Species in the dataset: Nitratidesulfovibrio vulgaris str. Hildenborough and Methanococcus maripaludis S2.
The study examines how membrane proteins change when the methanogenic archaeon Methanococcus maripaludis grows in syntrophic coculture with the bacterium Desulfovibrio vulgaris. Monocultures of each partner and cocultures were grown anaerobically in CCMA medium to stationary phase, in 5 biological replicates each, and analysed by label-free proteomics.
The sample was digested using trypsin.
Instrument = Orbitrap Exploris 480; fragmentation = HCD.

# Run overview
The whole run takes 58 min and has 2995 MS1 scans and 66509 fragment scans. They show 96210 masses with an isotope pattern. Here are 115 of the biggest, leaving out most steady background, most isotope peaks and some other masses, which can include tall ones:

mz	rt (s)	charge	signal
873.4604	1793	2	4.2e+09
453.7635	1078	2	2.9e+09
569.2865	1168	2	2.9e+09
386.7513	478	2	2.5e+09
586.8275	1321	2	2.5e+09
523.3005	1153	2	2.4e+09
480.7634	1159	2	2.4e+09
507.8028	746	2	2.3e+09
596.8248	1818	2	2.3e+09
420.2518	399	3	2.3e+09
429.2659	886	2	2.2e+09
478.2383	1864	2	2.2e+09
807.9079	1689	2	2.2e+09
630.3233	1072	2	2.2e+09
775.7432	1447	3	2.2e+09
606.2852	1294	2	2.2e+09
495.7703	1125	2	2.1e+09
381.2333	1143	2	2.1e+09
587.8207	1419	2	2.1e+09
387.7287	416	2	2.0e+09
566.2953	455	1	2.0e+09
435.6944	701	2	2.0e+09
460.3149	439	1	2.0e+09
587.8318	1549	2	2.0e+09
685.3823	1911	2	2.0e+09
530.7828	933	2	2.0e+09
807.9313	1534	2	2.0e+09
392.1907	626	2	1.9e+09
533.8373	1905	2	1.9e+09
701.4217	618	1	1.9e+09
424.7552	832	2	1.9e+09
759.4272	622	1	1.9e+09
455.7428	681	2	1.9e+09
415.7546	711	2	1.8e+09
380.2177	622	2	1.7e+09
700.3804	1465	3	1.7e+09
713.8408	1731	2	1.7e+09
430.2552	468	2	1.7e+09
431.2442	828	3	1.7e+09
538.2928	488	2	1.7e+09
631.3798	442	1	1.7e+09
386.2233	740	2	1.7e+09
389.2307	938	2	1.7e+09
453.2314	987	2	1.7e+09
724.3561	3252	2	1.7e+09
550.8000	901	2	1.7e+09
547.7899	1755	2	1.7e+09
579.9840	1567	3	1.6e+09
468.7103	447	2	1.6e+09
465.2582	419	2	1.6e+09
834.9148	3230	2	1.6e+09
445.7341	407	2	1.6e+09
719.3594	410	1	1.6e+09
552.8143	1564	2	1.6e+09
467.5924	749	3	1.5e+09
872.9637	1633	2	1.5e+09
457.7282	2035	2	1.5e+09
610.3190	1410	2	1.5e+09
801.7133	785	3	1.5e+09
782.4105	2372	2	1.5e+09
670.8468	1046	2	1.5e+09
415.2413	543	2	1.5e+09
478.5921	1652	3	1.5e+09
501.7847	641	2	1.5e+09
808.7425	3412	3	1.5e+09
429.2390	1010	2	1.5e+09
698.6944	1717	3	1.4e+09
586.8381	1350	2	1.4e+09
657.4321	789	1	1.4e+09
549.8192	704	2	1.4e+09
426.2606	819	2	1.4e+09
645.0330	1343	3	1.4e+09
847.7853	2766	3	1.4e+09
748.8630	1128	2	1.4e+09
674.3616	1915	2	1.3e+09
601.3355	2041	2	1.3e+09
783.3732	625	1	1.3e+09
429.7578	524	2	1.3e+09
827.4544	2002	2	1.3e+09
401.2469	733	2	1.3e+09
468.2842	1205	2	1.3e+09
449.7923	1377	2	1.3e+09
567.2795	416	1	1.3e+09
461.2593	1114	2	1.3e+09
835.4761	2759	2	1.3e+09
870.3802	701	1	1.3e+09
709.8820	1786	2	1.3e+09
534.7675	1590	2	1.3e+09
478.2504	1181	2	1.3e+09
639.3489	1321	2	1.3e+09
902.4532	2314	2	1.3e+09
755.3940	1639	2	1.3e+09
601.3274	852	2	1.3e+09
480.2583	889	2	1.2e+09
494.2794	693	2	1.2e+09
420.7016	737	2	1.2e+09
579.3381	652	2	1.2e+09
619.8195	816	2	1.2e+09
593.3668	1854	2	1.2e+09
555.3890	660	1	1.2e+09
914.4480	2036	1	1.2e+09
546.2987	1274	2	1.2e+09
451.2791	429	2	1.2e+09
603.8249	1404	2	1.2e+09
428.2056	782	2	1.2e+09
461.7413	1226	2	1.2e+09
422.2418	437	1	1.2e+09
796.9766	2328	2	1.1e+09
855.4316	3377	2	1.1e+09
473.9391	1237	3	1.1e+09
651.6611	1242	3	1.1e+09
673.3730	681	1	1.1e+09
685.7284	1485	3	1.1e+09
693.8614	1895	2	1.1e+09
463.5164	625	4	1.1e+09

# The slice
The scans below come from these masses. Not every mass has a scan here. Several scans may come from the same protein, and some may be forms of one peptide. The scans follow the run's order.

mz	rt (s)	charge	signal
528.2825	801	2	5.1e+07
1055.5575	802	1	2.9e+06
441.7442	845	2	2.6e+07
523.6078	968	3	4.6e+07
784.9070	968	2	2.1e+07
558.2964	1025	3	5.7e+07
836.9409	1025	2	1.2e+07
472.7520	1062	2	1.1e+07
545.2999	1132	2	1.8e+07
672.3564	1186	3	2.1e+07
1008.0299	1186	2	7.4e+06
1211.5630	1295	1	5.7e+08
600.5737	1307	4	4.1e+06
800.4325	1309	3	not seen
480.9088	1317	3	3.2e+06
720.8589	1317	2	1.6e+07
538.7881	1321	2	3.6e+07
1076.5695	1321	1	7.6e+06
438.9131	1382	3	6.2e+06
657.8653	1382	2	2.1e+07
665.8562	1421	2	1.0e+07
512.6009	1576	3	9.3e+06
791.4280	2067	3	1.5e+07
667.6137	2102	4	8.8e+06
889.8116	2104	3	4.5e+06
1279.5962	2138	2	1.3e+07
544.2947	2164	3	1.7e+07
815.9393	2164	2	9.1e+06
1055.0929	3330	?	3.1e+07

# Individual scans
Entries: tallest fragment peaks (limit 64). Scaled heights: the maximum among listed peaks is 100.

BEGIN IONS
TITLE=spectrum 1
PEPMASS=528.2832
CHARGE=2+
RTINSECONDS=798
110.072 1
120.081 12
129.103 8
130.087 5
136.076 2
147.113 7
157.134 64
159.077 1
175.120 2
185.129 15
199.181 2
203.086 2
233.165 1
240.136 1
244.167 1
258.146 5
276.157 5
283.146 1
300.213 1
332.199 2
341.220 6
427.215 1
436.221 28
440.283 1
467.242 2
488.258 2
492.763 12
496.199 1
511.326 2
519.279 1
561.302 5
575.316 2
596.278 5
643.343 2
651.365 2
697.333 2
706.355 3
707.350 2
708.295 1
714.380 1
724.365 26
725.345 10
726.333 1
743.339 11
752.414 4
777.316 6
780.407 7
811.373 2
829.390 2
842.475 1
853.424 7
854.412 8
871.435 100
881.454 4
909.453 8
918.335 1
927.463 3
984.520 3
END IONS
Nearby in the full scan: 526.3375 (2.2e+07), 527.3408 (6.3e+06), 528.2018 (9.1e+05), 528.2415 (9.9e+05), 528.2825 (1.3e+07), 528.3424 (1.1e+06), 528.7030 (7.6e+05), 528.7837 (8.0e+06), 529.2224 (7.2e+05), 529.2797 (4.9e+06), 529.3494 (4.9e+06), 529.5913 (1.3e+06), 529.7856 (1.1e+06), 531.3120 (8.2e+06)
Interpreted peaks: 147.113 -> y1 +K, 276.157 -> y2 +E, 561.302 -> y4 +RE, 724.365 -> y5 +Y, 871.435 -> y6 +F, 436.221 -> y6++, 984.520 -> y7 +I, 492.763 -> y7++, 185.129 -> b2 +AI, 332.199 -> b3 +F, 651.365 -> b5 +YR, 780.407 -> b6 +E, 909.453 -> b7 +E, 129.103 -> y1-H2O, 130.087 -> y1-NH3, 258.146 -> y2-H2O, 706.355 -> y5-H2O, 853.424 -> y6-H2O, 854.412 -> y6-NH3, 427.215 -> y6-H2O++, 157.134 -> a2, 752.414 -> a6, 881.454 -> a7, 519.279 -> prec-H2O++, 467.242 -> int FYR, 120.081 -> imm F, 136.076 -> imm Y
Proposed sequence: AIFYREEK
P(correct): 99%
Competing matches: none found

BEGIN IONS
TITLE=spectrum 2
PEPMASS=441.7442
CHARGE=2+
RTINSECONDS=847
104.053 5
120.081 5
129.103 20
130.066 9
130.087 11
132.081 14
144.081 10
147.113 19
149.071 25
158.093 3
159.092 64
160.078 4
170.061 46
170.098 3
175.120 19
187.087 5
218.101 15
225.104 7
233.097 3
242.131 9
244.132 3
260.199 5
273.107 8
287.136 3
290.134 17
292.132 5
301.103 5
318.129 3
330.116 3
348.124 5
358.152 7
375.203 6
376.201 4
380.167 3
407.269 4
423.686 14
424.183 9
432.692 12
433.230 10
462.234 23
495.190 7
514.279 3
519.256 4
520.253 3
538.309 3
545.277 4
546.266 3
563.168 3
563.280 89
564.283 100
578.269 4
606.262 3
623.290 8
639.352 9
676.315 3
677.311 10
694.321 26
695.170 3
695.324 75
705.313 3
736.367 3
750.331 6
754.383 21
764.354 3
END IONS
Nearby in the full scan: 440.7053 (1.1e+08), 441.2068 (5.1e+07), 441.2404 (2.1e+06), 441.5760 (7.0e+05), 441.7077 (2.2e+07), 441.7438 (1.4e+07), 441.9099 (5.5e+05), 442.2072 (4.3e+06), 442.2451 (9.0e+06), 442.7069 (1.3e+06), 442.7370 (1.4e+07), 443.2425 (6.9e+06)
Interpreted peaks: 147.113 -> y1 +K, 260.199 -> y2 +I, 407.269 -> y3 +F, 538.309 -> y4 +M, 639.352 -> y5 +T, 754.383 -> y6 +D, 244.132 -> b2 +KD, 623.290 -> b5 +TMF, 736.367 -> b6 +I, 129.103 -> y1-H2O, 130.087 -> y1-NH3, 606.262 -> b5-NH3, 433.230 -> prec-NH3++, 104.053 -> imm M, 120.081 -> imm F
Proposed sequence: KDTMFIK
P(correct): 90%
Competing matches: none found
Likely interfering peptide: WMTSAER/2 at m/z 440.71, with 175.120 -> y1, 318.129 -> b2, 375.203 -> y3, 462.234 -> y4, 563.280 -> y5, 694.321 -> y6

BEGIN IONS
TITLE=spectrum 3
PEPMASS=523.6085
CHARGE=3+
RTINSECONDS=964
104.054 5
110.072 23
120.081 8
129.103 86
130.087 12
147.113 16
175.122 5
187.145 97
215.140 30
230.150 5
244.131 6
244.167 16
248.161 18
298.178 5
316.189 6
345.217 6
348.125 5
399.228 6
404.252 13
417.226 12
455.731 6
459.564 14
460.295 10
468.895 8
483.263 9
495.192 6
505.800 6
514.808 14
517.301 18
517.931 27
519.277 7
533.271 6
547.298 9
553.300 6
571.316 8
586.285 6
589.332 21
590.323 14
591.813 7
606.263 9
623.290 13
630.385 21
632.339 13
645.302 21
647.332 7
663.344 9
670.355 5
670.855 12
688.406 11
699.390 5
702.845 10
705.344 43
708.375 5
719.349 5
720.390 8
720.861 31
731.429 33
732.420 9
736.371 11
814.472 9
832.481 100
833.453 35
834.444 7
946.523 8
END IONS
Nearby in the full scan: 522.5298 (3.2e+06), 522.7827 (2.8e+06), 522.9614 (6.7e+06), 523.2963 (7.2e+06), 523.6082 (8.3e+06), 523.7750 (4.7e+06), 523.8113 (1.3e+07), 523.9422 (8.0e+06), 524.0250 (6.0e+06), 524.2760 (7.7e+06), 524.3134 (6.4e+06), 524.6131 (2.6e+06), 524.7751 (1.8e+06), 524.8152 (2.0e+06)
Compared with scan 2, the neutral mass is about 686.33 Da heavier. Shared peaks include that scan's b2, b5, b6 and y1. Shifted by that mass: scan 2's y2 to 946.523 (y9 here).
Interpreted peaks: 147.113 -> y1 +K, 248.161 -> y2 +T, 404.252 -> y4 +GV, 519.277 -> y5 +D, 590.323 -> y6 +A, 705.344 -> y7 +D, 417.226 -> y8++ +K, 946.523 -> y9 +I, 547.298 -> y10++ +F, 663.344 -> y12++ +TM, 720.861 -> y13++ +D, 244.131 -> b2 +KD, 623.290 -> b5 +TMF, 736.371 -> b6 +I, 129.103 -> y1-H2O, 130.087 -> y1-NH3, 230.150 -> y2-H2O, 606.263 -> b5-NH3, 719.349 -> b6-NH3, 702.845 -> b13-H2O++, 708.375 -> a6, 517.931 -> prec-NH3+++, 348.125 -> int DTM, 495.192 -> int DTMF, 104.054 -> imm M, 120.081 -> imm F
Proposed sequence: KDTMFIKDADGVTK
P(correct): 99%
Competing matches: none found
Likely interfering peptide: TLTTITATPK/2 at m/z 523.81, with 215.140 -> b2, 244.167 -> y2, 316.189 -> b3, 345.217 -> y3, 517.301 -> y5, 630.385 -> y6, 731.429 -> y7, 832.481 -> y8

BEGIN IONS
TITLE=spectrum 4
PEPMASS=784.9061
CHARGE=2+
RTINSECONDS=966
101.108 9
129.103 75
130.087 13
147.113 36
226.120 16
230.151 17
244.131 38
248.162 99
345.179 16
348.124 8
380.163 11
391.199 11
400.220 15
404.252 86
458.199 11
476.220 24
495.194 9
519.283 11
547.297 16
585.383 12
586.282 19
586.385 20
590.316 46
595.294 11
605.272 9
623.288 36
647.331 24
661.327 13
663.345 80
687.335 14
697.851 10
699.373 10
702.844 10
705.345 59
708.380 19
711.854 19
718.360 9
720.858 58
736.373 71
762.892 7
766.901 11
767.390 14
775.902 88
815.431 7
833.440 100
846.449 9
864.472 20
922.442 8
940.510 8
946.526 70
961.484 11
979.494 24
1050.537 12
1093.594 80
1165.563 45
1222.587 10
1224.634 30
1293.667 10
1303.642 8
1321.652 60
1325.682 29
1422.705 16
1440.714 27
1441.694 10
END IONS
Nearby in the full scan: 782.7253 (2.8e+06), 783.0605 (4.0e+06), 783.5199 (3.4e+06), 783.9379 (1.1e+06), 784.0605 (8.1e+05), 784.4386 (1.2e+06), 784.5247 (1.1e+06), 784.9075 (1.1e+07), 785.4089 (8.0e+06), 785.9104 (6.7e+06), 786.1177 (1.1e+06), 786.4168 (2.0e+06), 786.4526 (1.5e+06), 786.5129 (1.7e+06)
The same neutral mass as scan 3, in a different charge state and at about the same time. Recurring here: that scan's y4, y5, y6, y7, y9, y10++, y12++ and y13++.
Interpreted peaks: 147.113 -> y1 +K, 248.162 -> y2 +T, 404.252 -> y4 +GV, 519.283 -> y5 +D, 590.316 -> y6 +A, 705.345 -> y7 +D, 833.440 -> y8 +K, 946.526 -> y9 +I, 1093.594 -> y10 +F, 547.297 -> y10++, 1224.634 -> y11 +M, 1325.682 -> y12 +T, 663.345 -> y12++, 1440.714 -> y13 +D, 720.858 -> y13++, 244.131 -> b2 +KD, 345.179 -> b3 +T, 476.220 -> b4 +M, 623.288 -> b5 +F, 736.373 -> b6 +I, 864.472 -> b7 +K, 979.494 -> b8 +D, 1050.537 -> b9 +A, 1165.563 -> b10 +D, 1222.587 -> b11 +G, 1321.652 -> b12 +V, 661.327 -> b12++, 1422.705 -> b13 +T, 711.854 -> b13++, 129.103 -> y1-H2O, 130.087 -> y1-NH3, 230.151 -> y2-H2O, 687.335 -> y7-H2O, 815.431 -> y8-H2O, 226.120 -> b2-H2O, 605.272 -> b5-H2O, 718.360 -> b6-H2O, 961.484 -> b8-H2O, 1303.642 -> b12-H2O, 702.844 -> b13-H2O++, 101.108 -> a1, 595.294 -> a5, 708.380 -> a6, 775.902 -> prec-H2O++, 348.124 -> int DTM, 380.163 -> int TMF, 495.194 -> int DTMF
Proposed sequence: KDTMFIKDADGVTK
P(correct): 99%
Competing matches: none found

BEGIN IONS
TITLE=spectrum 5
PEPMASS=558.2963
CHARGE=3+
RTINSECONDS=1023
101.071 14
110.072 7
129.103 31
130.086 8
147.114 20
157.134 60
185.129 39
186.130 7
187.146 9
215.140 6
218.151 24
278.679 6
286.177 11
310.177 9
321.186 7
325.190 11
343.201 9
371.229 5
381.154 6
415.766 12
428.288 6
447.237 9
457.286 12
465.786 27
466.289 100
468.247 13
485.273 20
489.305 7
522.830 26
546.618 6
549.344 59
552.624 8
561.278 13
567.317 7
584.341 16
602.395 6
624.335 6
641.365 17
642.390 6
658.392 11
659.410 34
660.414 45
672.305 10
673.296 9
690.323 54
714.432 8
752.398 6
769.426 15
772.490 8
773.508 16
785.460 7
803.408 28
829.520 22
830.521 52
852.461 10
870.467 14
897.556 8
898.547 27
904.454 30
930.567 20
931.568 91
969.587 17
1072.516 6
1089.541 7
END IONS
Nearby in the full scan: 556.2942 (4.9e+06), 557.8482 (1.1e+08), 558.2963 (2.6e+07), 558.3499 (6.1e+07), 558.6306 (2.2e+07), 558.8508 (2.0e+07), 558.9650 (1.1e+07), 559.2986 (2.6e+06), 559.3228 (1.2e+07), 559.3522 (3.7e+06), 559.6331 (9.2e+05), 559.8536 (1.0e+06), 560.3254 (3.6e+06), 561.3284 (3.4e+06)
Interpreted peaks: 147.114 -> y1 +K, 310.177 -> y2 +Y, 447.237 -> y3 +H, 561.278 -> y4 +N, 690.323 -> y5 +E, 803.408 -> y6 +I, 904.454 -> y7 +T, 1089.541 -> y9 +GQ, 371.229 -> b3 +KLE, 485.273 -> b4 +N, 584.341 -> b5 +V, 641.365 -> b6 +G, 321.186 -> b6++, 769.426 -> b7 +Q, 870.467 -> b8 +T, 129.103 -> y1-H2O, 130.086 -> y1-NH3, 672.305 -> y5-H2O, 673.296 -> y5-NH3, 1072.516 -> y9-NH3, 468.247 -> b4-NH3, 567.317 -> b5-NH3, 624.335 -> b6-NH3, 752.398 -> b7-NH3, 852.461 -> b8-H2O, 552.624 -> prec-NH3+++, 325.190 -> int QTI-H2O, 343.201 -> int QTI, 381.154 -> int ENH, 101.071 -> imm Q, 110.072 -> imm H
Proposed sequence: KLENVGQTIENHYK
P(correct): 99%
Competing matches: none found

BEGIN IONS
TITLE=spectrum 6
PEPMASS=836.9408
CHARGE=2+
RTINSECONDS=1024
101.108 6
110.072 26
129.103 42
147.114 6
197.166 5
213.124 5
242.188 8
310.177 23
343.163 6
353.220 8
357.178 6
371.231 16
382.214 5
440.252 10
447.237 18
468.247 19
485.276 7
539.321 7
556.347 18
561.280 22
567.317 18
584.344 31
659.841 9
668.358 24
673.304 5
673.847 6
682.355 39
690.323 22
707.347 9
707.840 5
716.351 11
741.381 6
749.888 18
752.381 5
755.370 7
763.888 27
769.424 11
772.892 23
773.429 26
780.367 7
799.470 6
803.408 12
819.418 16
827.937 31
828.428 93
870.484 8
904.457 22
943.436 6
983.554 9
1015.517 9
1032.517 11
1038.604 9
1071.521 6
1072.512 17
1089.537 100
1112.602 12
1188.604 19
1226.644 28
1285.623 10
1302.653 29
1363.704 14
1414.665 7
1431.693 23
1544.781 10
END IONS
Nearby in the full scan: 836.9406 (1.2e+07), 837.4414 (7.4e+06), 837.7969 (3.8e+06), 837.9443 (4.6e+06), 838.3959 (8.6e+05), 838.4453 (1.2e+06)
Same neutral mass as scan 5, at another charge and at about the same time. The peaks in common include that scan's y1, y2, y3, y4, y5, y6, y7 and y9.
Interpreted peaks: 147.114 -> y1 +K, 310.177 -> y2 +Y, 447.237 -> y3 +H, 561.280 -> y4 +N, 690.323 -> y5 +E, 803.408 -> y6 +I, 904.457 -> y7 +T, 1032.517 -> y8 +Q, 1089.537 -> y9 +G, 1188.604 -> y10 +V, 1302.653 -> y11 +N, 1431.693 -> y12 +E, 716.351 -> y12++, 1544.781 -> y13 +L, 772.892 -> y13++, 242.188 -> b2 +KL, 371.231 -> b3 +E, 485.276 -> b4 +N, 584.344 -> b5 +V, 769.424 -> b7 +GQ, 983.554 -> b9 +TI, 1112.602 -> b10 +E, 1226.644 -> b11 +N, 1363.704 -> b12 +H, 682.355 -> b12++, 763.888 -> b13++ +Y, 129.103 -> y1-H2O, 673.304 -> y5-NH3, 1071.521 -> y9-H2O, 1072.512 -> y9-NH3, 1285.623 -> y11-NH3, 1414.665 -> y12-NH3, 707.347 -> y12-H2O++, 707.840 -> y12-NH3++, 353.220 -> b3-H2O, 468.247 -> b4-NH3, 567.317 -> b5-NH3, 673.847 -> b12-NH3++, 755.370 -> b13-NH3++, 101.108 -> a1, 556.347 -> a5, 827.937 -> prec-H2O++, 828.428 -> prec-NH3++, 343.163 -> int ENV, 357.178 -> int LEN, 110.072 -> imm H
Proposed sequence: KLENVGQTIENHYK
P(correct): 99%
Competing matches: none found

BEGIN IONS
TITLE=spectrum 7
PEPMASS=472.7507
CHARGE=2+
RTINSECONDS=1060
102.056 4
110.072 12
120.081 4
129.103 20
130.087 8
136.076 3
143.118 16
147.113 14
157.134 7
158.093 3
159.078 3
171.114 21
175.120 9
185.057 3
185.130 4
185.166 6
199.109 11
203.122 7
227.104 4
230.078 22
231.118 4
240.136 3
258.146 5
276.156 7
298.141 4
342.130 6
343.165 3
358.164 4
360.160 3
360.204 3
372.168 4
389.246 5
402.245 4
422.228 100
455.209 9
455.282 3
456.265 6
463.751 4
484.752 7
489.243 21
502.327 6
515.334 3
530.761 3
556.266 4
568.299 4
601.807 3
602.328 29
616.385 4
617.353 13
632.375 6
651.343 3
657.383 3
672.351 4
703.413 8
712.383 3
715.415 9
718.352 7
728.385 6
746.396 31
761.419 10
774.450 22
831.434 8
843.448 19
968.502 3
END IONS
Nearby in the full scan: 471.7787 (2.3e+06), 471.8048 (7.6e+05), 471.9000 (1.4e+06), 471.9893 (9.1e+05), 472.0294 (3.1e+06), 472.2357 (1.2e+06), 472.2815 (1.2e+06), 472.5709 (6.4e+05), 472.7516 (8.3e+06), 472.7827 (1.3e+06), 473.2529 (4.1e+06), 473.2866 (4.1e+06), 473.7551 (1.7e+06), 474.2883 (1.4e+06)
Interpreted peaks: 147.113 -> y1 +K, 276.156 -> y2 +E, 502.327 -> y4 +LI, 617.353 -> y5 +D, 746.396 -> y6 +E, 843.448 -> y7 +P, 422.228 -> y7++, 199.109 -> b2 +TP, 556.266 -> b5 +EDL, 129.103 -> y1-H2O, 130.087 -> y1-NH3, 258.146 -> y2-H2O, 728.385 -> y6-H2O, 651.343 -> b6-H2O, 171.114 -> a2, 463.751 -> prec-H2O++, 227.104 -> int PE, 342.130 -> int PED, 358.164 -> int EDL, 568.299 -> int PEDLI, 102.056 -> imm E
Proposed sequence: TPEDLIEK
P(correct): 50%
Competing matches: TPEDLLEK (50%)
Leucine and isoleucine cannot be told apart here.

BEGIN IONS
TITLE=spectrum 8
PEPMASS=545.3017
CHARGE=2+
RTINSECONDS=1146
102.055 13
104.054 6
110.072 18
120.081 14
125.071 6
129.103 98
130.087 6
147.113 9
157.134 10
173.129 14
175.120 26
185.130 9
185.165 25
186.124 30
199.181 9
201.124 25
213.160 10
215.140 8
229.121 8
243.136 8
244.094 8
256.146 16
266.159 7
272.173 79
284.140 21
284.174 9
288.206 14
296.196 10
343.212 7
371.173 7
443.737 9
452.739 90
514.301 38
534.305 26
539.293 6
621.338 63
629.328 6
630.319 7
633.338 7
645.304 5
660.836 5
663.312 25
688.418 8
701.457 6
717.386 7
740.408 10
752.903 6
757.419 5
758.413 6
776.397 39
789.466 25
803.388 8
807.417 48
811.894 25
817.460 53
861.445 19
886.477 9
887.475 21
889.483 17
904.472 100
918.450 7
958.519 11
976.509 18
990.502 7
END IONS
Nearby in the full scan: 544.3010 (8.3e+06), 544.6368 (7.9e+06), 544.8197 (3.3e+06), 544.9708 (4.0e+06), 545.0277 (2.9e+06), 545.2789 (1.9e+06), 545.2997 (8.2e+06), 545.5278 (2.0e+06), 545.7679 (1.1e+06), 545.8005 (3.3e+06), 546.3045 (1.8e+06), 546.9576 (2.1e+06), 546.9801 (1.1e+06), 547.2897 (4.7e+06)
Interpreted peaks: 147.113 -> y1 +K, 284.174 -> y2 +H, 663.312 -> y5 +ESY, 776.397 -> y6 +I, 889.483 -> y7 +I, 976.509 -> y8 +S, 201.124 -> b2 +LS, 129.103 -> y1-H2O, 130.087 -> y1-NH3, 645.304 -> y5-H2O, 296.196 -> b3-H2O, 173.129 -> a2, 102.055 -> imm E, 110.072 -> imm H
Proposed sequence: LSIIESYHK
P(correct): 99%
Competing matches: none found

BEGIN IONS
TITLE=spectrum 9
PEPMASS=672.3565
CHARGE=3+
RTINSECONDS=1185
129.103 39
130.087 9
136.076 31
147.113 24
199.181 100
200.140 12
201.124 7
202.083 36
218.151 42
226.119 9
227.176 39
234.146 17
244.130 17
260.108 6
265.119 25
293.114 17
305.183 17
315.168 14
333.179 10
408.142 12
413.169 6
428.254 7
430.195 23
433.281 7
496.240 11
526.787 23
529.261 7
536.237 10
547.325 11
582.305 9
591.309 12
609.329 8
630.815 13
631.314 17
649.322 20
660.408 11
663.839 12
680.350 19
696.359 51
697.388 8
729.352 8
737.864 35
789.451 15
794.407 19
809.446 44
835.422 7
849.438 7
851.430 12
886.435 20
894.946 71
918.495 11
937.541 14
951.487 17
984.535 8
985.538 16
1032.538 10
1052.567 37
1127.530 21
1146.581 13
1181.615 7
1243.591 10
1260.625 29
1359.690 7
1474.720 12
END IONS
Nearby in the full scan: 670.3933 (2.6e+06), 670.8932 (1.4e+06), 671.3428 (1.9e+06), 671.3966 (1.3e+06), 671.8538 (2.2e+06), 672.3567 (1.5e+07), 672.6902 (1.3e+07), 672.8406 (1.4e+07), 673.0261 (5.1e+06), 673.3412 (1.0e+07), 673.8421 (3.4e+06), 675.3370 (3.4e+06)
Interpreted peaks: 147.113 -> y1 +K, 234.146 -> y2 +S, 305.183 -> y3 +A, 433.281 -> y4 +K, 547.325 -> y5 +N, 660.408 -> y6 +L, 789.451 -> y7 +E, 918.495 -> y8 +E, 1032.538 -> y9 +N, 1146.581 -> y10 +N, 1260.625 -> y11 +N, 630.815 -> y11++, 1359.690 -> y12 +V, 680.350 -> y12++, 1474.720 -> y13 +D, 737.864 -> y13++, 794.407 -> y14++ +I, 851.430 -> y15++ +N, 894.946 -> y16++ +S, 951.487 -> y17++ +L, 227.176 -> b2 +IL, 428.254 -> b4 +SN, 129.103 -> y1-H2O, 130.087 -> y1-NH3, 1243.591 -> y11-NH3, 729.352 -> y13-NH3++, 886.435 -> y16-NH3++, 199.181 -> a2, 200.140 -> int KA, 201.124 -> int LS, 202.083 -> int SN, 315.168 -> int LSN, 430.195 -> int SNID, 631.314 -> y11++ M+1
Proposed sequence: ILSNIDVNNNEELNKASK
P(correct): 99%
Competing matches: none found
Likely interfering peptide: YEDKISLYDAK/2 at m/z 672.84, with 218.151 -> y2, 293.114 -> b2, 333.179 -> y3, 408.142 -> b3, 496.240 -> y4, 536.237 -> b4, 609.329 -> y5, 649.322 -> b5, 696.359 -> y6, 809.446 -> y7, 849.438 -> b7, 937.541 -> y8, 1052.567 -> y9, 1127.530 -> b9, 1181.615 -> y10

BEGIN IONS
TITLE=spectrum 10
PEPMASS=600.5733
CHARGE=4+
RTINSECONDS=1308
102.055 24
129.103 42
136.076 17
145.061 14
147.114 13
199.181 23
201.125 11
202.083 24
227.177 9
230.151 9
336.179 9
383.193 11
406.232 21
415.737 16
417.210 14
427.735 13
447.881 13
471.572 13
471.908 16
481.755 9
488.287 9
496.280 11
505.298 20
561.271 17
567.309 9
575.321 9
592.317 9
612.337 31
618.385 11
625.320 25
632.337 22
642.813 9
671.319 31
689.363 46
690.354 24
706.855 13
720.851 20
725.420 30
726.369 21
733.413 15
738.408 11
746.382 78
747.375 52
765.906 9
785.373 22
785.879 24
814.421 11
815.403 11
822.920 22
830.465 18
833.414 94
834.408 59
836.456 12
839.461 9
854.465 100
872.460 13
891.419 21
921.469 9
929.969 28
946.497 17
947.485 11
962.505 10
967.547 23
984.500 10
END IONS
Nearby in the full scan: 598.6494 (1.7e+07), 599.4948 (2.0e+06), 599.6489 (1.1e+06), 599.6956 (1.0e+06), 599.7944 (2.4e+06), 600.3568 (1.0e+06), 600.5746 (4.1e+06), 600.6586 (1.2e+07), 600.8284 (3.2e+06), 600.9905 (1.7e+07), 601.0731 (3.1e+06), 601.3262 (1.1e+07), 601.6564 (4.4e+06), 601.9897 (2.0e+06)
Relative to scan 9, the neutral mass is about 384.22 Da heavier. The peaks in common include that scan's b2. Shifted by that mass, divided by the ion's charge: that scan's y11++ to 822.920 (y14++ here), y12++ to 872.460 (y15++ here), y13++ to 929.969 (y16++ here).
Interpreted peaks: 765.906 -> y13++, 822.920 -> y14++ +N, 872.460 -> y15++ +V, 929.969 -> y16++ +D, 227.177 -> b2 +IL, 814.421 -> y14-NH3++, 921.469 -> y16-NH3++, 738.408 -> b7-NH3, 199.181 -> a2, 102.055 -> imm E
Proposed sequence: ILSNIDVNNNEELNKASKEVR
P(correct): 90%
Competing matches: none found
Likely interfering peptide: KTPGVEIEISGGGSGNGIK/3 at m/z 600.66, with 147.114 -> y1, 230.151 -> b2, 488.287 -> y5, 575.321 -> y6, 612.337 -> b6, 632.337 -> y7, 689.363 -> y8, 725.420 -> b7, 746.382 -> y9, 833.414 -> y10, 854.465 -> b8, 946.497 -> y11, 967.547 -> b9

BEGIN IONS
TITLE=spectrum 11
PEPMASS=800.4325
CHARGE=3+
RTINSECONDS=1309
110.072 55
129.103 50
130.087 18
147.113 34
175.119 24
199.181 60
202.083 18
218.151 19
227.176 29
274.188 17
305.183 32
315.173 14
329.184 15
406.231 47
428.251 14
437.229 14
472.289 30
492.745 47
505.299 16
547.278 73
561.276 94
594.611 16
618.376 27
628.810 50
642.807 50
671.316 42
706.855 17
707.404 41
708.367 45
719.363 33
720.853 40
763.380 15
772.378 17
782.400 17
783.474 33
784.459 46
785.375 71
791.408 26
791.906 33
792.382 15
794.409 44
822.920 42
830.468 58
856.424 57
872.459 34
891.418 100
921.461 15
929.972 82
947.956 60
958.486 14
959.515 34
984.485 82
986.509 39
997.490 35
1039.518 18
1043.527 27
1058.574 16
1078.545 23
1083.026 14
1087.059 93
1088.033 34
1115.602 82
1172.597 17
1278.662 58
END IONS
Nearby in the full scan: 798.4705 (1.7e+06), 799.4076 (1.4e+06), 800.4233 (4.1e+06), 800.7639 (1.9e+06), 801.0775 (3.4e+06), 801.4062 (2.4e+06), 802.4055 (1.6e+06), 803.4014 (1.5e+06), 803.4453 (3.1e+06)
Same neutral mass as scan 10, at another charge and at about the same time. Shared peaks include scan 10's b2, y14++, y15++ and y16++.
Interpreted peaks: 175.119 -> y1 +R, 274.188 -> y2 +V, 822.920 -> y14++, 872.459 -> y15++ +V, 929.972 -> y16++ +D, 986.509 -> y17++ +I, 1043.527 -> y18++ +N, 1087.059 -> y19++ +S, 227.176 -> b2 +IL, 428.251 -> b4 +SN, 921.461 -> y16-NH3++, 1078.545 -> y19-NH3++, 199.181 -> a2
Proposed sequence: ILSNIDVNNNEELNKASKEVR
P(correct): 90%
Competing matches: none found

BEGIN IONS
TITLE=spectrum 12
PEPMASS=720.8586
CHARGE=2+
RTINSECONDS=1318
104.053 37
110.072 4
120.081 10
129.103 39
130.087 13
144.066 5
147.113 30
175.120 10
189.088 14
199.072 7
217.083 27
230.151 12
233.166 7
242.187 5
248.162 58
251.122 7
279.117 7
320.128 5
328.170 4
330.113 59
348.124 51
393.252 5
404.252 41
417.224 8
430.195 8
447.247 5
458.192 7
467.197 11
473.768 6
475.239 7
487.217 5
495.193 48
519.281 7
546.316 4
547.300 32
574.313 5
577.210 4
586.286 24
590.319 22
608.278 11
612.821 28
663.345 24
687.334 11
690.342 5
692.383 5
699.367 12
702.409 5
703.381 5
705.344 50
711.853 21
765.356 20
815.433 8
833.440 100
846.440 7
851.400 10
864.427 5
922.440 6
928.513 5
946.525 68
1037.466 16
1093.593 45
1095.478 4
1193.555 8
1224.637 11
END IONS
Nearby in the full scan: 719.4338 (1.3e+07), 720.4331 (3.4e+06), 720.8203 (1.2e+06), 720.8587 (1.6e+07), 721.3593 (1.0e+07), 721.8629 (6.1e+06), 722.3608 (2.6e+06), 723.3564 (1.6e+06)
Relative to scan 4, this peptide measures about 128.10 Da lighter. Recurring here: that scan's y6, y7, y8, y9, y10, y10++, y11 and y12++. Shifted by that mass: scan 4's b3 to 217.083 (b2 here), b4 to 348.124 (b3 here), b5 to 495.193 (b4 here), b6 to 608.278 (b5 here), b8 to 851.400 (b7 here).
Interpreted peaks: 147.113 -> y1 +K, 248.162 -> y2 +T, 404.252 -> y4 +GV, 519.281 -> y5 +D, 590.319 -> y6 +A, 705.344 -> y7 +D, 833.440 -> y8 +K, 417.224 -> y8++, 946.525 -> y9 +I, 473.768 -> y9++, 1093.593 -> y10 +F, 547.300 -> y10++, 1224.637 -> y11 +M, 612.821 -> y11++, 663.345 -> y12++ +T, 217.083 -> b2 +DT, 348.124 -> b3 +M, 495.193 -> b4 +F, 608.278 -> b5 +I, 851.400 -> b7 +KD, 922.440 -> b8 +A, 1037.466 -> b9 +D, 1193.555 -> b11 +GV, 129.103 -> y1-H2O, 130.087 -> y1-NH3, 230.151 -> y2-H2O, 687.334 -> y7-H2O, 815.433 -> y8-H2O, 928.513 -> y9-H2O, 199.072 -> b2-H2O, 330.113 -> b3-H2O, 189.088 -> a2, 320.128 -> a3, 467.197 -> a4, 711.853 -> prec-H2O++, 242.187 -> int IK, 251.122 -> int MF-CO, 279.117 -> int MF, 430.195 -> int KDAD, 104.053 -> imm M, 120.081 -> imm F
Proposed sequence: DTMFIKDADGVTK
P(correct): 99%
Competing matches: none found

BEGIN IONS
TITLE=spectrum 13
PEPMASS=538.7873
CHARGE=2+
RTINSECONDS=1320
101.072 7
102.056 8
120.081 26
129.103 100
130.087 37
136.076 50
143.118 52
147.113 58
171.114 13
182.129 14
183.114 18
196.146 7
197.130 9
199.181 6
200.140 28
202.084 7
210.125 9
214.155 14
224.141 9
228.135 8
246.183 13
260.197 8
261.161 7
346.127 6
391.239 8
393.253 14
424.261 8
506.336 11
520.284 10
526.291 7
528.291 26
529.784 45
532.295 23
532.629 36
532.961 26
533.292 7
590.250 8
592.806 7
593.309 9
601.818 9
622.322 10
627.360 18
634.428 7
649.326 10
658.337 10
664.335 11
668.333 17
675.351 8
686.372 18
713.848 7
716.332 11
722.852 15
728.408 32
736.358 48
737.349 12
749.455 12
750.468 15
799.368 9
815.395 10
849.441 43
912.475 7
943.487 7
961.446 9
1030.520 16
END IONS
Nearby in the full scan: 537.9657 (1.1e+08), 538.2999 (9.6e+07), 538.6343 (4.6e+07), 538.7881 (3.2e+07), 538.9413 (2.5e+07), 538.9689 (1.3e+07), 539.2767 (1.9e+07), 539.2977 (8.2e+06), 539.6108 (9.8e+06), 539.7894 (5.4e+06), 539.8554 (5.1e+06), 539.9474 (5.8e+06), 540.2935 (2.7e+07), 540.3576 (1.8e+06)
Interpreted peaks: 147.113 -> y1 +K, 260.197 -> y2 +I, 391.239 -> y3 +M, 520.284 -> y4 +E, 649.326 -> y5 +E, 736.358 -> y6 +S, 849.441 -> y7 +L, 228.135 -> b2 +QV, 129.103 -> y1-H2O, 130.087 -> y1-NH3, 210.125 -> b2-H2O, 668.333 -> b6-H2O, 799.368 -> b7-H2O, 101.072 -> a1, 200.140 -> a2, 529.784 -> prec-H2O++, 346.127 -> int SEE, 102.056 -> imm E
Proposed sequence: QVLSEEMIK
P(correct): 99%
Competing matches: none found
Likely interfering peptide: QLKADGSYDKLFVK/3 at m/z 537.97, with 246.183 -> y2, 393.253 -> y3, 506.336 -> y4, 634.428 -> y5, 749.455 -> y6

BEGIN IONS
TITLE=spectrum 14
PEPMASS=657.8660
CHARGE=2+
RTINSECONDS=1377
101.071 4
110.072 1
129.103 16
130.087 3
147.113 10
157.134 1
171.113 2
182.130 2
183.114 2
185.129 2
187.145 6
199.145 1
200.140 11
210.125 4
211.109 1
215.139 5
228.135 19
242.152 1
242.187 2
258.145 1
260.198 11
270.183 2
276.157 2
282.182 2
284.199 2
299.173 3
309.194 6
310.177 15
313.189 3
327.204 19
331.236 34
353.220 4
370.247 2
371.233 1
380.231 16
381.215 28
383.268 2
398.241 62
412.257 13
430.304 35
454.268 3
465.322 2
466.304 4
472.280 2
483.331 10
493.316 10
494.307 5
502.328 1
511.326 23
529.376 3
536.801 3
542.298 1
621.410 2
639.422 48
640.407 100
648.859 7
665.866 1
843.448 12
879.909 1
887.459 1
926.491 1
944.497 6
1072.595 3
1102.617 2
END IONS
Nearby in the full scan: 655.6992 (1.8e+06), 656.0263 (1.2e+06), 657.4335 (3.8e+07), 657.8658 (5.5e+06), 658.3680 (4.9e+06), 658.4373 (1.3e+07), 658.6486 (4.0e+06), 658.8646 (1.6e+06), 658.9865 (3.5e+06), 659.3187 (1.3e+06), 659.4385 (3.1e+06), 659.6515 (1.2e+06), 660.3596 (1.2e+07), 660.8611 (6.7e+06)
Interpreted peaks: 147.113 -> y1 +K, 276.157 -> y2 +E, 502.328 -> y4 +LI, 843.448 -> y7 +PED, 944.497 -> y8 +T, 1072.595 -> y9 +K, 536.801 -> y9++, 371.233 -> b3 +EIK, 472.280 -> b4 +T, 926.491 -> b8, 129.103 -> y1-H2O, 130.087 -> y1-NH3, 258.145 -> y2-H2O, 353.220 -> b3-H2O, 454.268 -> b4-H2O, 215.139 -> a2, 648.859 -> prec-H2O++
Proposed sequence: EIKTPEDLIEK
P(correct): 90%
Competing matches: none found

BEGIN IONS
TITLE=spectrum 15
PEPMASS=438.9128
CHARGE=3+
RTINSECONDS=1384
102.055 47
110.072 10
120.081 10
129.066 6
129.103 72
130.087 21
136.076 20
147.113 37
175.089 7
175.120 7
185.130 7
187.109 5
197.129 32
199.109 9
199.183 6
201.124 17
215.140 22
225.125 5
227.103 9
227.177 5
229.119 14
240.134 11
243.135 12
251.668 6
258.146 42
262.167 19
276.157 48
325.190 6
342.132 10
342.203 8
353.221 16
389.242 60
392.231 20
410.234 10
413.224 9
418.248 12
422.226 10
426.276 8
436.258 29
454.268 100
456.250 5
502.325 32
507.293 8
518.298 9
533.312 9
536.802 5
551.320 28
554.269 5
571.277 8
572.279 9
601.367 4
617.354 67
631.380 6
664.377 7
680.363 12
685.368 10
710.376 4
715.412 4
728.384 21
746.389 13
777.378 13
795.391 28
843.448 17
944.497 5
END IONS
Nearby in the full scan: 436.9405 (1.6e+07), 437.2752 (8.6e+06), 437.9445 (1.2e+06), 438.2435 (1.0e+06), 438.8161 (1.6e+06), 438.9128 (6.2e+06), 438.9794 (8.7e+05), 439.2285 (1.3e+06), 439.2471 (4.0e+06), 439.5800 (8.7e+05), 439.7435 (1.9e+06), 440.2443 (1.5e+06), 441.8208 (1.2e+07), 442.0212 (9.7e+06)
The same neutral mass as scan 14, at another charge and at about the same time. Shared peaks include that scan's y1, y2, y4, y7, y8 and y9++.
Interpreted peaks: 147.113 -> y1 +K, 276.157 -> y2 +E, 389.242 -> y3 +I, 502.325 -> y4 +L, 251.668 -> y4++, 617.354 -> y5 +D, 746.389 -> y6 +E, 843.448 -> y7 +P, 422.226 -> y7++, 944.497 -> y8 +T, 536.802 -> y9++ +K, 243.135 -> b2 +EI, 129.103 -> y1-H2O, 130.087 -> y1-NH3, 258.146 -> y2-H2O, 728.384 -> y6-H2O, 413.224 -> y7-H2O++, 225.125 -> b2-H2O, 353.221 -> b3-H2O, 454.268 -> b4-H2O, 551.320 -> b5-H2O, 680.363 -> b6-H2O, 795.391 -> b7-H2O, 102.055 -> a1, 215.140 -> a2, 199.109 -> int TP, 199.183 -> int LI-CO, 201.124 -> int DL-CO, 227.103 -> int PE, 227.177 -> int LI, 229.119 -> int DL, 342.132 -> int PED, 342.203 -> int DLI, 456.250 -> int KTPE
Proposed sequence: EIKTPEDLIEK
P(correct): 99%
Competing matches: none found

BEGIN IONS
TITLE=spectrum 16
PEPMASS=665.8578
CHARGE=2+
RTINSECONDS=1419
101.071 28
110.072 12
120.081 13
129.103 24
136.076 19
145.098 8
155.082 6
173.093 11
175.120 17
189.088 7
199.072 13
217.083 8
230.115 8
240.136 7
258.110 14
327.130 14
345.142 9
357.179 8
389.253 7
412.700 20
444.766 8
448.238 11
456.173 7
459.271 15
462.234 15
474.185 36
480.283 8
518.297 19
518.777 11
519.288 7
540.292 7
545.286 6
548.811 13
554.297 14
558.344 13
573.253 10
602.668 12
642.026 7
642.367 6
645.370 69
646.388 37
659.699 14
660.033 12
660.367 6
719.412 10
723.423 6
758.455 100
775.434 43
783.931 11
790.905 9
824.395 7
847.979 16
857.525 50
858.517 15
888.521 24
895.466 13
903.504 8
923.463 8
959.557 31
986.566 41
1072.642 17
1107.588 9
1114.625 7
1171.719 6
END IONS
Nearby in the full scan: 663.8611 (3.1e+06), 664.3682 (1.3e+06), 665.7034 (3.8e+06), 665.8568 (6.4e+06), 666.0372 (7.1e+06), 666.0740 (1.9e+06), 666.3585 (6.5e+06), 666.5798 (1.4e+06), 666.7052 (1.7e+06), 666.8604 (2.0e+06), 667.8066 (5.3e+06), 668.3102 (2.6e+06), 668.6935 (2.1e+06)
Interpreted peaks: 175.120 -> y1 +R, 459.271 -> y4 +NVA, 558.344 -> y5 +V, 645.370 -> y6 +S, 758.455 -> y7 +L, 857.525 -> y8 +V, 986.566 -> y9 +E, 1114.625 -> y10 +Q, 217.083 -> b2 +DT, 345.142 -> b3 +Q, 474.185 -> b4 +E, 573.253 -> b5 +V, 548.811 -> y10-H2O++, 199.072 -> b2-H2O, 327.130 -> b3-H2O, 456.173 -> b4-H2O, 189.088 -> a2, 230.115 -> int TQ, 258.110 -> int QE, 357.179 -> int QEV, 101.071 -> imm Q
Proposed sequence: DTQEVLSVNVAR
P(correct): 99%
Competing matches: none found
Likely interfering peptide: ATQKEHEVLAIEKELTR/3 at m/z 665.70, with 173.093 -> b2, 389.253 -> y3, 518.297 -> y4, 646.388 -> y5, 775.434 -> y6, 824.395 -> b7, 888.521 -> y7, 923.463 -> b8, 959.557 -> y8, 1072.642 -> y9, 1107.588 -> b10

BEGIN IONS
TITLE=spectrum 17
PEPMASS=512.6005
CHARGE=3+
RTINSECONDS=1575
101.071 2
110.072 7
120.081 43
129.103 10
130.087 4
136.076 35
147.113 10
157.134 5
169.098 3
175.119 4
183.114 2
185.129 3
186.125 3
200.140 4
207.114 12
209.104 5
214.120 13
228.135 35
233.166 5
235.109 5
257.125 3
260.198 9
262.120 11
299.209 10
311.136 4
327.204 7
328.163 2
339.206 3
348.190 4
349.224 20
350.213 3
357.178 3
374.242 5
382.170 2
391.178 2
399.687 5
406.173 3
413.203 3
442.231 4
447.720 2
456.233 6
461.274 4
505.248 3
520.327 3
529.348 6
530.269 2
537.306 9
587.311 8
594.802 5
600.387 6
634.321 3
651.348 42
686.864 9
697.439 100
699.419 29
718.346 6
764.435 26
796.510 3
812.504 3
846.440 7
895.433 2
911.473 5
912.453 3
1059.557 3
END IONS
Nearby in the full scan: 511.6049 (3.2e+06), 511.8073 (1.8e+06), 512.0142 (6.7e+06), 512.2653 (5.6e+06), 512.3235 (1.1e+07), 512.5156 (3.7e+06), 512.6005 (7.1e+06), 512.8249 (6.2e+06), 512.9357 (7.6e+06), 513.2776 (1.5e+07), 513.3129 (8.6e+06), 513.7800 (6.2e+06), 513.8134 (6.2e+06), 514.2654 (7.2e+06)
Interpreted peaks: 147.113 -> y1 +K, 260.198 -> y2 +L, 587.311 -> y5 +PDD, 718.346 -> y6 +M, 846.440 -> y7 +K, 1059.557 -> y9 +NV, 594.802 -> y10++ +E, 651.348 -> y11++ +I, 686.864 -> y12++ +A, 235.109 -> b2 +YA, 348.190 -> b3 +I, 129.103 -> y1-H2O, 130.087 -> y1-NH3, 207.114 -> a2, 357.178 -> int IEN, 136.076 -> imm Y
Proposed sequence: YAIENVKMPDDLK
P(correct): 99%
Competing matches: none found

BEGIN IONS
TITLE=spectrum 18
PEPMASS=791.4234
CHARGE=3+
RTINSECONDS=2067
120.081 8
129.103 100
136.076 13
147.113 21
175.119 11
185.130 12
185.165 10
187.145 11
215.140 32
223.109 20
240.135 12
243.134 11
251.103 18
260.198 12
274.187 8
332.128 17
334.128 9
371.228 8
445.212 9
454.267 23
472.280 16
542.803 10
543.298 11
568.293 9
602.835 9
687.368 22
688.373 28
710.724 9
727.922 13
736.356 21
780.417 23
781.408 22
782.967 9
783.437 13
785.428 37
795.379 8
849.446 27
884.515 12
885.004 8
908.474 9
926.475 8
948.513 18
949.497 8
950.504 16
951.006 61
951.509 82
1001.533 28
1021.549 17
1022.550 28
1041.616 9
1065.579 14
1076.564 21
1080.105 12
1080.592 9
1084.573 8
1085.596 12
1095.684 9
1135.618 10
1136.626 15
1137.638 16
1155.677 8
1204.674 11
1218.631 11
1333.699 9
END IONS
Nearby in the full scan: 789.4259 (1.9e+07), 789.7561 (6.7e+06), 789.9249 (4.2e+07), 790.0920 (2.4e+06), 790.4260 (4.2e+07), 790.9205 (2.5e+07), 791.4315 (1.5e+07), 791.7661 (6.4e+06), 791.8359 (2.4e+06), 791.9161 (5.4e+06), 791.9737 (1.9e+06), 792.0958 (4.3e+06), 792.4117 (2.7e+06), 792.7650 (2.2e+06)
Relative to scan 14, this peptide measures about 1057.53 Da heavier. The peaks in common include scan 14's b3, b4, b8 and y1. Moved by the same mass, divided by the ion's charge: scan 14's y2 to 1333.699 (y11 here), y9++ to 1065.579 (y18++ here).
Interpreted peaks: 147.113 -> y1 +K, 260.198 -> y2 +I, 736.356 -> y6, 849.446 -> y7 +L, 948.513 -> y8 +V, 1076.564 -> y9 +Q, 1204.674 -> y10 +K, 602.835 -> y10++, 1333.699 -> y11 +E, 951.006 -> y16++, 1001.533 -> y17++ +T, 1065.579 -> y18++ +K, 710.724 -> y18+++, 243.134 -> b2 +EI, 371.228 -> b3 +K, 472.280 -> b4 +T, 926.475 -> b8, 129.103 -> y1-H2O, 454.267 -> b4-H2O, 795.379 -> b7-H2O, 908.474 -> b8-H2O, 1021.549 -> b9-H2O, 1022.550 -> b9-NH3, 215.140 -> a2, 785.428 -> prec-H2O+++, 951.509 -> y16++ M+1
Proposed sequence: EIKTPEDLIEKQVLSEEMIK
P(correct): 90%
Competing matches: none found

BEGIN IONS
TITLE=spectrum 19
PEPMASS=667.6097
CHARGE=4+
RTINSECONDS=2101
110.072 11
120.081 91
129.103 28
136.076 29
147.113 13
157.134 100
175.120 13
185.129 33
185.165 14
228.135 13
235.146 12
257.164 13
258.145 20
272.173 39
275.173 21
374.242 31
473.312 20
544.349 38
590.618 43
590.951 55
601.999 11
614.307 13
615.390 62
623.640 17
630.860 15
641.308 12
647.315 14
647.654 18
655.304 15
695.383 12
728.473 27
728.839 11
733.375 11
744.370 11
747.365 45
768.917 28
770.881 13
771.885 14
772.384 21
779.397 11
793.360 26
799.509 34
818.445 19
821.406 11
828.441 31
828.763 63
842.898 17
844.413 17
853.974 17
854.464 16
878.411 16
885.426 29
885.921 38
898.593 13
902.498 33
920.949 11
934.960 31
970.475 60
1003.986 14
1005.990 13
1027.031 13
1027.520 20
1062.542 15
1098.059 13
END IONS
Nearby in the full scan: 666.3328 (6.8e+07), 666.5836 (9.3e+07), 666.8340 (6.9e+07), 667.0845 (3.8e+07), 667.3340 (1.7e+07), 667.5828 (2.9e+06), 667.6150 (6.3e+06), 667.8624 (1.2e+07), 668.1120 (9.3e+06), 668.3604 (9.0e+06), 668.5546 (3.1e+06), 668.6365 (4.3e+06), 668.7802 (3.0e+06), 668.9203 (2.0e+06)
Interpreted peaks: 147.113 -> y1 +K, 275.173 -> y2 +Q, 374.242 -> y3 +V, 473.312 -> y4 +V, 544.349 -> y5 +A, 615.390 -> y6 +A, 728.473 -> y7 +L, 799.509 -> y8 +A, 898.593 -> y9 +V, 828.441 -> y21+++, 185.129 -> b2 +AI, 747.365 -> b12++, 885.426 -> b14++ +FE, 590.618 -> b14+++, 934.960 -> b15++ +V, 623.640 -> b15+++, 970.475 -> b16++ +A, 647.315 -> b16+++, 1027.031 -> b17++ +L, 1062.542 -> b18++ +A, 1098.059 -> b19++ +A, 129.103 -> y1-H2O, 257.164 -> y2-H2O, 258.145 -> y2-NH3, 157.134 -> a2, 228.135 -> int VQ, 110.072 -> imm H, 120.081 -> imm F, 136.076 -> imm Y, 590.951 -> b14+++ M+1, 647.654 -> b16+++ M+1, 885.921 -> b14++ M+1
Proposed sequence: AIFYREEKGFDHFEVALAAVVQK
P(correct): 99%
Competing matches: none found

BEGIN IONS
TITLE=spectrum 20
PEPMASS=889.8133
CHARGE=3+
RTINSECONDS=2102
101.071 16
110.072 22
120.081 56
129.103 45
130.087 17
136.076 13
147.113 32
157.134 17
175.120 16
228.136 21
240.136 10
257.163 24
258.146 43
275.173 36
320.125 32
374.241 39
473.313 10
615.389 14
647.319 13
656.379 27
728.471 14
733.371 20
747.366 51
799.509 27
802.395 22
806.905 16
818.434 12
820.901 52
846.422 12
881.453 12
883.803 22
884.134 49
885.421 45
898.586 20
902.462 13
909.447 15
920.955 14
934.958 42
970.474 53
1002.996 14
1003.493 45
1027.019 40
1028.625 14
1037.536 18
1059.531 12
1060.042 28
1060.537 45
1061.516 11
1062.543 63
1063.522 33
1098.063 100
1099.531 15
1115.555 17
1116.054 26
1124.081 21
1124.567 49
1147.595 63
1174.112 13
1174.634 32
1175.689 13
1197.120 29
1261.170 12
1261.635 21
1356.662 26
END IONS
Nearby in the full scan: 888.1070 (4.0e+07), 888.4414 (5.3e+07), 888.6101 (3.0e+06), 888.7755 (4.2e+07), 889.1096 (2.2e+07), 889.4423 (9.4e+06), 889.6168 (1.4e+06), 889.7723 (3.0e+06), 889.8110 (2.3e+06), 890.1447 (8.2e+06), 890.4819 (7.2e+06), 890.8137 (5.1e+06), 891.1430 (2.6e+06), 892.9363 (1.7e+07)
The same neutral mass as scan 19, in a different charge state and at about the same time. Recurring here: scan 19's y1, y2, y3, y4, y6, y7, y8 and y9.
Interpreted peaks: 147.113 -> y1 +K, 275.173 -> y2 +Q, 374.241 -> y3 +V, 473.313 -> y4 +V, 615.389 -> y6 +AA, 728.471 -> y7 +L, 799.509 -> y8 +A, 898.586 -> y9 +V, 656.379 -> y12++ +HFE, 909.447 -> b7, 1037.536 -> b8 +K, 1356.662 -> b11 +GFD, 747.366 -> b12++ +H, 820.901 -> b13++ +F, 885.421 -> b14++ +E, 934.958 -> b15++ +V, 970.474 -> b16++ +A, 1027.019 -> b17++ +L, 1062.543 -> b18++ +A, 1098.063 -> b19++ +A, 1147.595 -> b20++ +V, 1197.120 -> b21++ +V, 1261.170 -> b22++ +Q, 129.103 -> y1-H2O, 130.087 -> y1-NH3, 257.163 -> y2-H2O, 258.146 -> y2-NH3, 157.134 -> a2, 881.453 -> a7, 883.803 -> prec-H2O+++, 884.134 -> prec-NH3+++, 228.136 -> int VQ, 320.125 -> int GFD, 101.071 -> imm Q, 110.072 -> imm H, 120.081 -> imm F, 136.076 -> imm Y
Proposed sequence: AIFYREEKGFDHFEVALAAVVQK
P(correct): 99%
Competing matches: none found

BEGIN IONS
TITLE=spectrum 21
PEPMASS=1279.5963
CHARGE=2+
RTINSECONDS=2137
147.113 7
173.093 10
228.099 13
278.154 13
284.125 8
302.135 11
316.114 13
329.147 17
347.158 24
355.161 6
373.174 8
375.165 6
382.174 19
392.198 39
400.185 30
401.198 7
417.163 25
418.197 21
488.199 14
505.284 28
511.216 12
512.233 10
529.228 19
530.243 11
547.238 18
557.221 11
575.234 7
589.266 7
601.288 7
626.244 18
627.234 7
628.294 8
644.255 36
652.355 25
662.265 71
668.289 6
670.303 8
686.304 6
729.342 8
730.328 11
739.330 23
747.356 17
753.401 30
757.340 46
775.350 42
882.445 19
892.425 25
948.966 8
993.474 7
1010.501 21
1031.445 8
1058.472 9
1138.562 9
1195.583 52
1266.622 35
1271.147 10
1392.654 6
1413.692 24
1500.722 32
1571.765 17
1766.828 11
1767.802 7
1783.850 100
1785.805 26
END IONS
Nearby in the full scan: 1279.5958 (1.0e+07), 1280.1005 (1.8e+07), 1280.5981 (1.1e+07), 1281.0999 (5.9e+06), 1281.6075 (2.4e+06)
Interpreted peaks: 147.113 -> y1 +K, 278.154 -> y2 +M, 392.198 -> y3 +N, 505.284 -> y4 +L, 652.355 -> y5 +F, 753.401 -> y6 +T, 882.445 -> y7 +E, 1010.501 -> y8 +Q, 1138.562 -> y9 +Q, 1195.583 -> y10 +G, 1266.622 -> y11 +A, 1413.692 -> y12 +F, 1500.722 -> y13 +S, 1571.765 -> y14 +A, 1783.850 -> y16 +PD, 892.425 -> y16++, 948.966 -> y17++ +L, 347.158 -> b4, 418.197 -> b5 +A, 547.238 -> b6 +E, 662.265 -> b7 +D, 775.350 -> b8 +L, 1058.472 -> b11 +PDA, 993.474 -> y8-NH3, 1766.828 -> y16-NH3, 228.099 -> b3-H2O, 329.147 -> b4-H2O, 400.185 -> b5-H2O, 529.228 -> b6-H2O, 644.255 -> b7-H2O, 757.340 -> b8-H2O, 747.356 -> a8, 173.093 -> int AT, 284.125 -> int PDA, 302.135 -> int TAE, 316.114 -> int AED, 373.174 -> int ATAE, 417.163 -> int TAED, 589.266 -> int PDASFA
Proposed sequence: SSATAEDLPDASFAGQQETFLNMK
P(correct): 99%
Competing matches: none found

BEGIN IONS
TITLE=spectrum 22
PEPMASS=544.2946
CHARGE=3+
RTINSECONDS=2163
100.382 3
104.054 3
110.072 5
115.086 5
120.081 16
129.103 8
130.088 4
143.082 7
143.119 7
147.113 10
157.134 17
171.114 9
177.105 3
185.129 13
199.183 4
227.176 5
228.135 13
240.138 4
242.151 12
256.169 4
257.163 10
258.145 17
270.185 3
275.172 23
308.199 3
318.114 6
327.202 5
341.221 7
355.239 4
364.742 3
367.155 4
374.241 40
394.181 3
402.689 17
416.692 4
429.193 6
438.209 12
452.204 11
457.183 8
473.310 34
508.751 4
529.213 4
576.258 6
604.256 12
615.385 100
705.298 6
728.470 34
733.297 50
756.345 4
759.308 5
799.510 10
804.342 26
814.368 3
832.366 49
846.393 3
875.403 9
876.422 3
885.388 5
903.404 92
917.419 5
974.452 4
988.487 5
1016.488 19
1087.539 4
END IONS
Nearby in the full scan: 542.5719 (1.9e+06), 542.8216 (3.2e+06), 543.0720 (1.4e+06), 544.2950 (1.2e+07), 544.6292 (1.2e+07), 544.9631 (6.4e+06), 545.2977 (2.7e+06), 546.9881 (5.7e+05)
Against scan 19, this peptide measures about 1036.55 Da lighter. Recurring here: scan 19's y1, y2, y3, y4, y6, y7 and y8. Shifted by that mass, divided by the ion's charge: scan 19's b14++ to 367.155 (b6++ here), b15++ to 416.692 (b7++ here), b16++ to 452.204 (b8++ here), b17++ to 508.751 (b9++ here).
Interpreted peaks: 147.113 -> y1 +K, 275.172 -> y2 +Q, 374.241 -> y3 +V, 473.310 -> y4 +V, 615.385 -> y6 +AA, 308.199 -> y6++, 728.470 -> y7 +L, 364.742 -> y7++, 799.510 -> y8 +A, 457.183 -> b4, 604.256 -> b5 +F, 733.297 -> b6 +E, 367.155 -> b6++, 832.366 -> b7 +V, 416.692 -> b7++, 903.404 -> b8 +A, 452.204 -> b8++, 1016.488 -> b9 +L, 508.751 -> b9++, 1087.539 -> b10 +A, 129.103 -> y1-H2O, 130.088 -> y1-NH3, 257.163 -> y2-H2O, 258.145 -> y2-NH3, 814.368 -> b7-H2O, 885.388 -> b8-H2O, 177.105 -> a2, 429.193 -> a4, 576.258 -> a5, 705.298 -> a6, 875.403 -> a8, 988.487 -> a9, 115.086 -> int AA-CO, 143.082 -> int AA, 143.119 -> int VA-CO, 157.134 -> int AL-CO, 171.114 -> int VA, 185.129 -> int AL, 228.135 -> int VQ, 242.151 -> int AAV, 270.185 -> int AVV, 327.202 -> int VVQ, 341.221 -> int AAVV, 110.072 -> imm H, 120.081 -> imm F
Proposed sequence: GFDHFEVALAAVVQK
P(correct): 99%
Competing matches: none found

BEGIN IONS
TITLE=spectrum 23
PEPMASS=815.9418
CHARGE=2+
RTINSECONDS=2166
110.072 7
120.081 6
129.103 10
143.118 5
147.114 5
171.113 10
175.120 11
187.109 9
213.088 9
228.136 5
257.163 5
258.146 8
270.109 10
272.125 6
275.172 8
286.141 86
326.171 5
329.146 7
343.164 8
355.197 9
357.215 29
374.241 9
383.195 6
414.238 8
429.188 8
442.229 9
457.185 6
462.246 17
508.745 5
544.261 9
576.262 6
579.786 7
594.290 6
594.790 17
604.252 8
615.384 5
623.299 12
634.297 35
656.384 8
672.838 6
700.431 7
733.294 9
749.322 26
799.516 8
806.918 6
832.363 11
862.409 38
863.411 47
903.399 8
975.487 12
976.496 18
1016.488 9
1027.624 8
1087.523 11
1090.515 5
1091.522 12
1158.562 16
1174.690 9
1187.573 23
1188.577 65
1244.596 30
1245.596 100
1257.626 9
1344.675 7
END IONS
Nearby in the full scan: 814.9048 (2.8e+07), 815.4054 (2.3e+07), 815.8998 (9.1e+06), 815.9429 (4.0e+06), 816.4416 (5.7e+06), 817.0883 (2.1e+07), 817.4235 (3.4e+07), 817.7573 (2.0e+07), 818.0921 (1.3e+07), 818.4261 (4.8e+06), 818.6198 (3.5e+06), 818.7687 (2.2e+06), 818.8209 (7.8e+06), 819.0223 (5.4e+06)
The same neutral mass as scan 22, at another charge and at about the same time. The peaks in common include scan 22's b9, b9++, b10, y1, y2, y3, y6 and y8.
Interpreted peaks: 147.114 -> y1 +K, 275.172 -> y2 +Q, 374.241 -> y3 +V, 615.384 -> y6 +AAV, 799.516 -> y8 +AL, 1027.624 -> y10 +EV, 1174.690 -> y11 +F, 656.384 -> y12++ +H, 457.185 -> b4, 604.252 -> b5 +F, 733.294 -> b6 +E, 832.363 -> b7 +V, 903.399 -> b8 +A, 1016.488 -> b9 +L, 508.745 -> b9++, 1087.523 -> b10 +A, 544.261 -> b10++, 1158.562 -> b11 +A, 579.786 -> b11++, 1257.626 -> b12 +V, 129.103 -> y1-H2O, 257.163 -> y2-H2O, 258.146 -> y2-NH3, 357.215 -> y3-NH3, 429.188 -> a4, 576.262 -> a5, 806.918 -> prec-H2O++, 110.072 -> imm H, 120.081 -> imm F
Proposed sequence: GFDHFEVALAAVVQK
P(correct): 99%
Competing matches: none found
Likely interfering peptide: LGDVGPDILDGDTWR/2 at m/z 814.90, with 171.113 -> b2, 175.120 -> y1, 286.141 -> b3, 442.229 -> b5, 462.246 -> y3, 634.297 -> y5, 749.322 -> y6, 862.409 -> y7, 975.487 -> y8, 1090.515 -> y9, 1187.573 -> y10, 1244.596 -> y11

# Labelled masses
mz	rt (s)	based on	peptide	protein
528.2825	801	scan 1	AIFYREEK	ppsA
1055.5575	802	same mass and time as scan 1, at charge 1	AIFYREEK	ppsA
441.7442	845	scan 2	KDTMFIK	ppsA
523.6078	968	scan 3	KDTMFIKDADGVTK	ppsA
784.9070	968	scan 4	KDTMFIKDADGVTK	ppsA
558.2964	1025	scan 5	KLENVGQTIENHYK	ppsA
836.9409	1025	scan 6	KLENVGQTIENHYK	ppsA
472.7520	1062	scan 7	TPEDLIEK (I or L uncertain)	ppsA
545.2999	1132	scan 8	LSIIESYHK	ppsA
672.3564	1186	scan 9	ILSNIDVNNNEELNKASK	ppsA
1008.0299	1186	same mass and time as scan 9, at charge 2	ILSNIDVNNNEELNKASK	ppsA
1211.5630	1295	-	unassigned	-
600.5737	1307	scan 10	ILSNIDVNNNEELNKASKEVR	ppsA
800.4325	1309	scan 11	ILSNIDVNNNEELNKASKEVR	ppsA
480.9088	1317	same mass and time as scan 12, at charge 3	DTMFIKDADGVTK	ppsA
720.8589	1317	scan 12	DTMFIKDADGVTK	ppsA
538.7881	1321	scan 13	QVLSEEMIK	ppsA
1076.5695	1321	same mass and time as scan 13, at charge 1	QVLSEEMIK	ppsA
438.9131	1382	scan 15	EIKTPEDLIEK	ppsA
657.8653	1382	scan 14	EIKTPEDLIEK	ppsA
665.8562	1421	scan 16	DTQEVLSVNVAR	ppsA
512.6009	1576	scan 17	YAIENVKMPDDLK	ppsA
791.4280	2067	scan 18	EIKTPEDLIEKQVLSEEMIK	ppsA
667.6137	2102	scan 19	AIFYREEKGFDHFEVALAAVVQK	ppsA
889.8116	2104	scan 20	AIFYREEKGFDHFEVALAAVVQK	ppsA
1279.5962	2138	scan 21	SSATAEDLPDASFAGQQETFLNMK	ppsA
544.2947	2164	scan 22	GFDHFEVALAAVVQK	ppsA
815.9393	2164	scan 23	GFDHFEVALAAVVQK	ppsA
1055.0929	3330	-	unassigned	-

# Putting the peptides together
- Scans 1, 2, 3, 4, 5, 6, 7, 8, 9, 10, 11, 12, 13, 14, 15, 16, 17, 18, 19, 20, 21, 22 and 23: 17 peptides of Phosphoenolpyruvate synthase (ppsA, Q6LY97, Methanococcus maripaludis). These scans cover residues 62-104, 120-143, 164-186 and 236-295 of its 758 residues.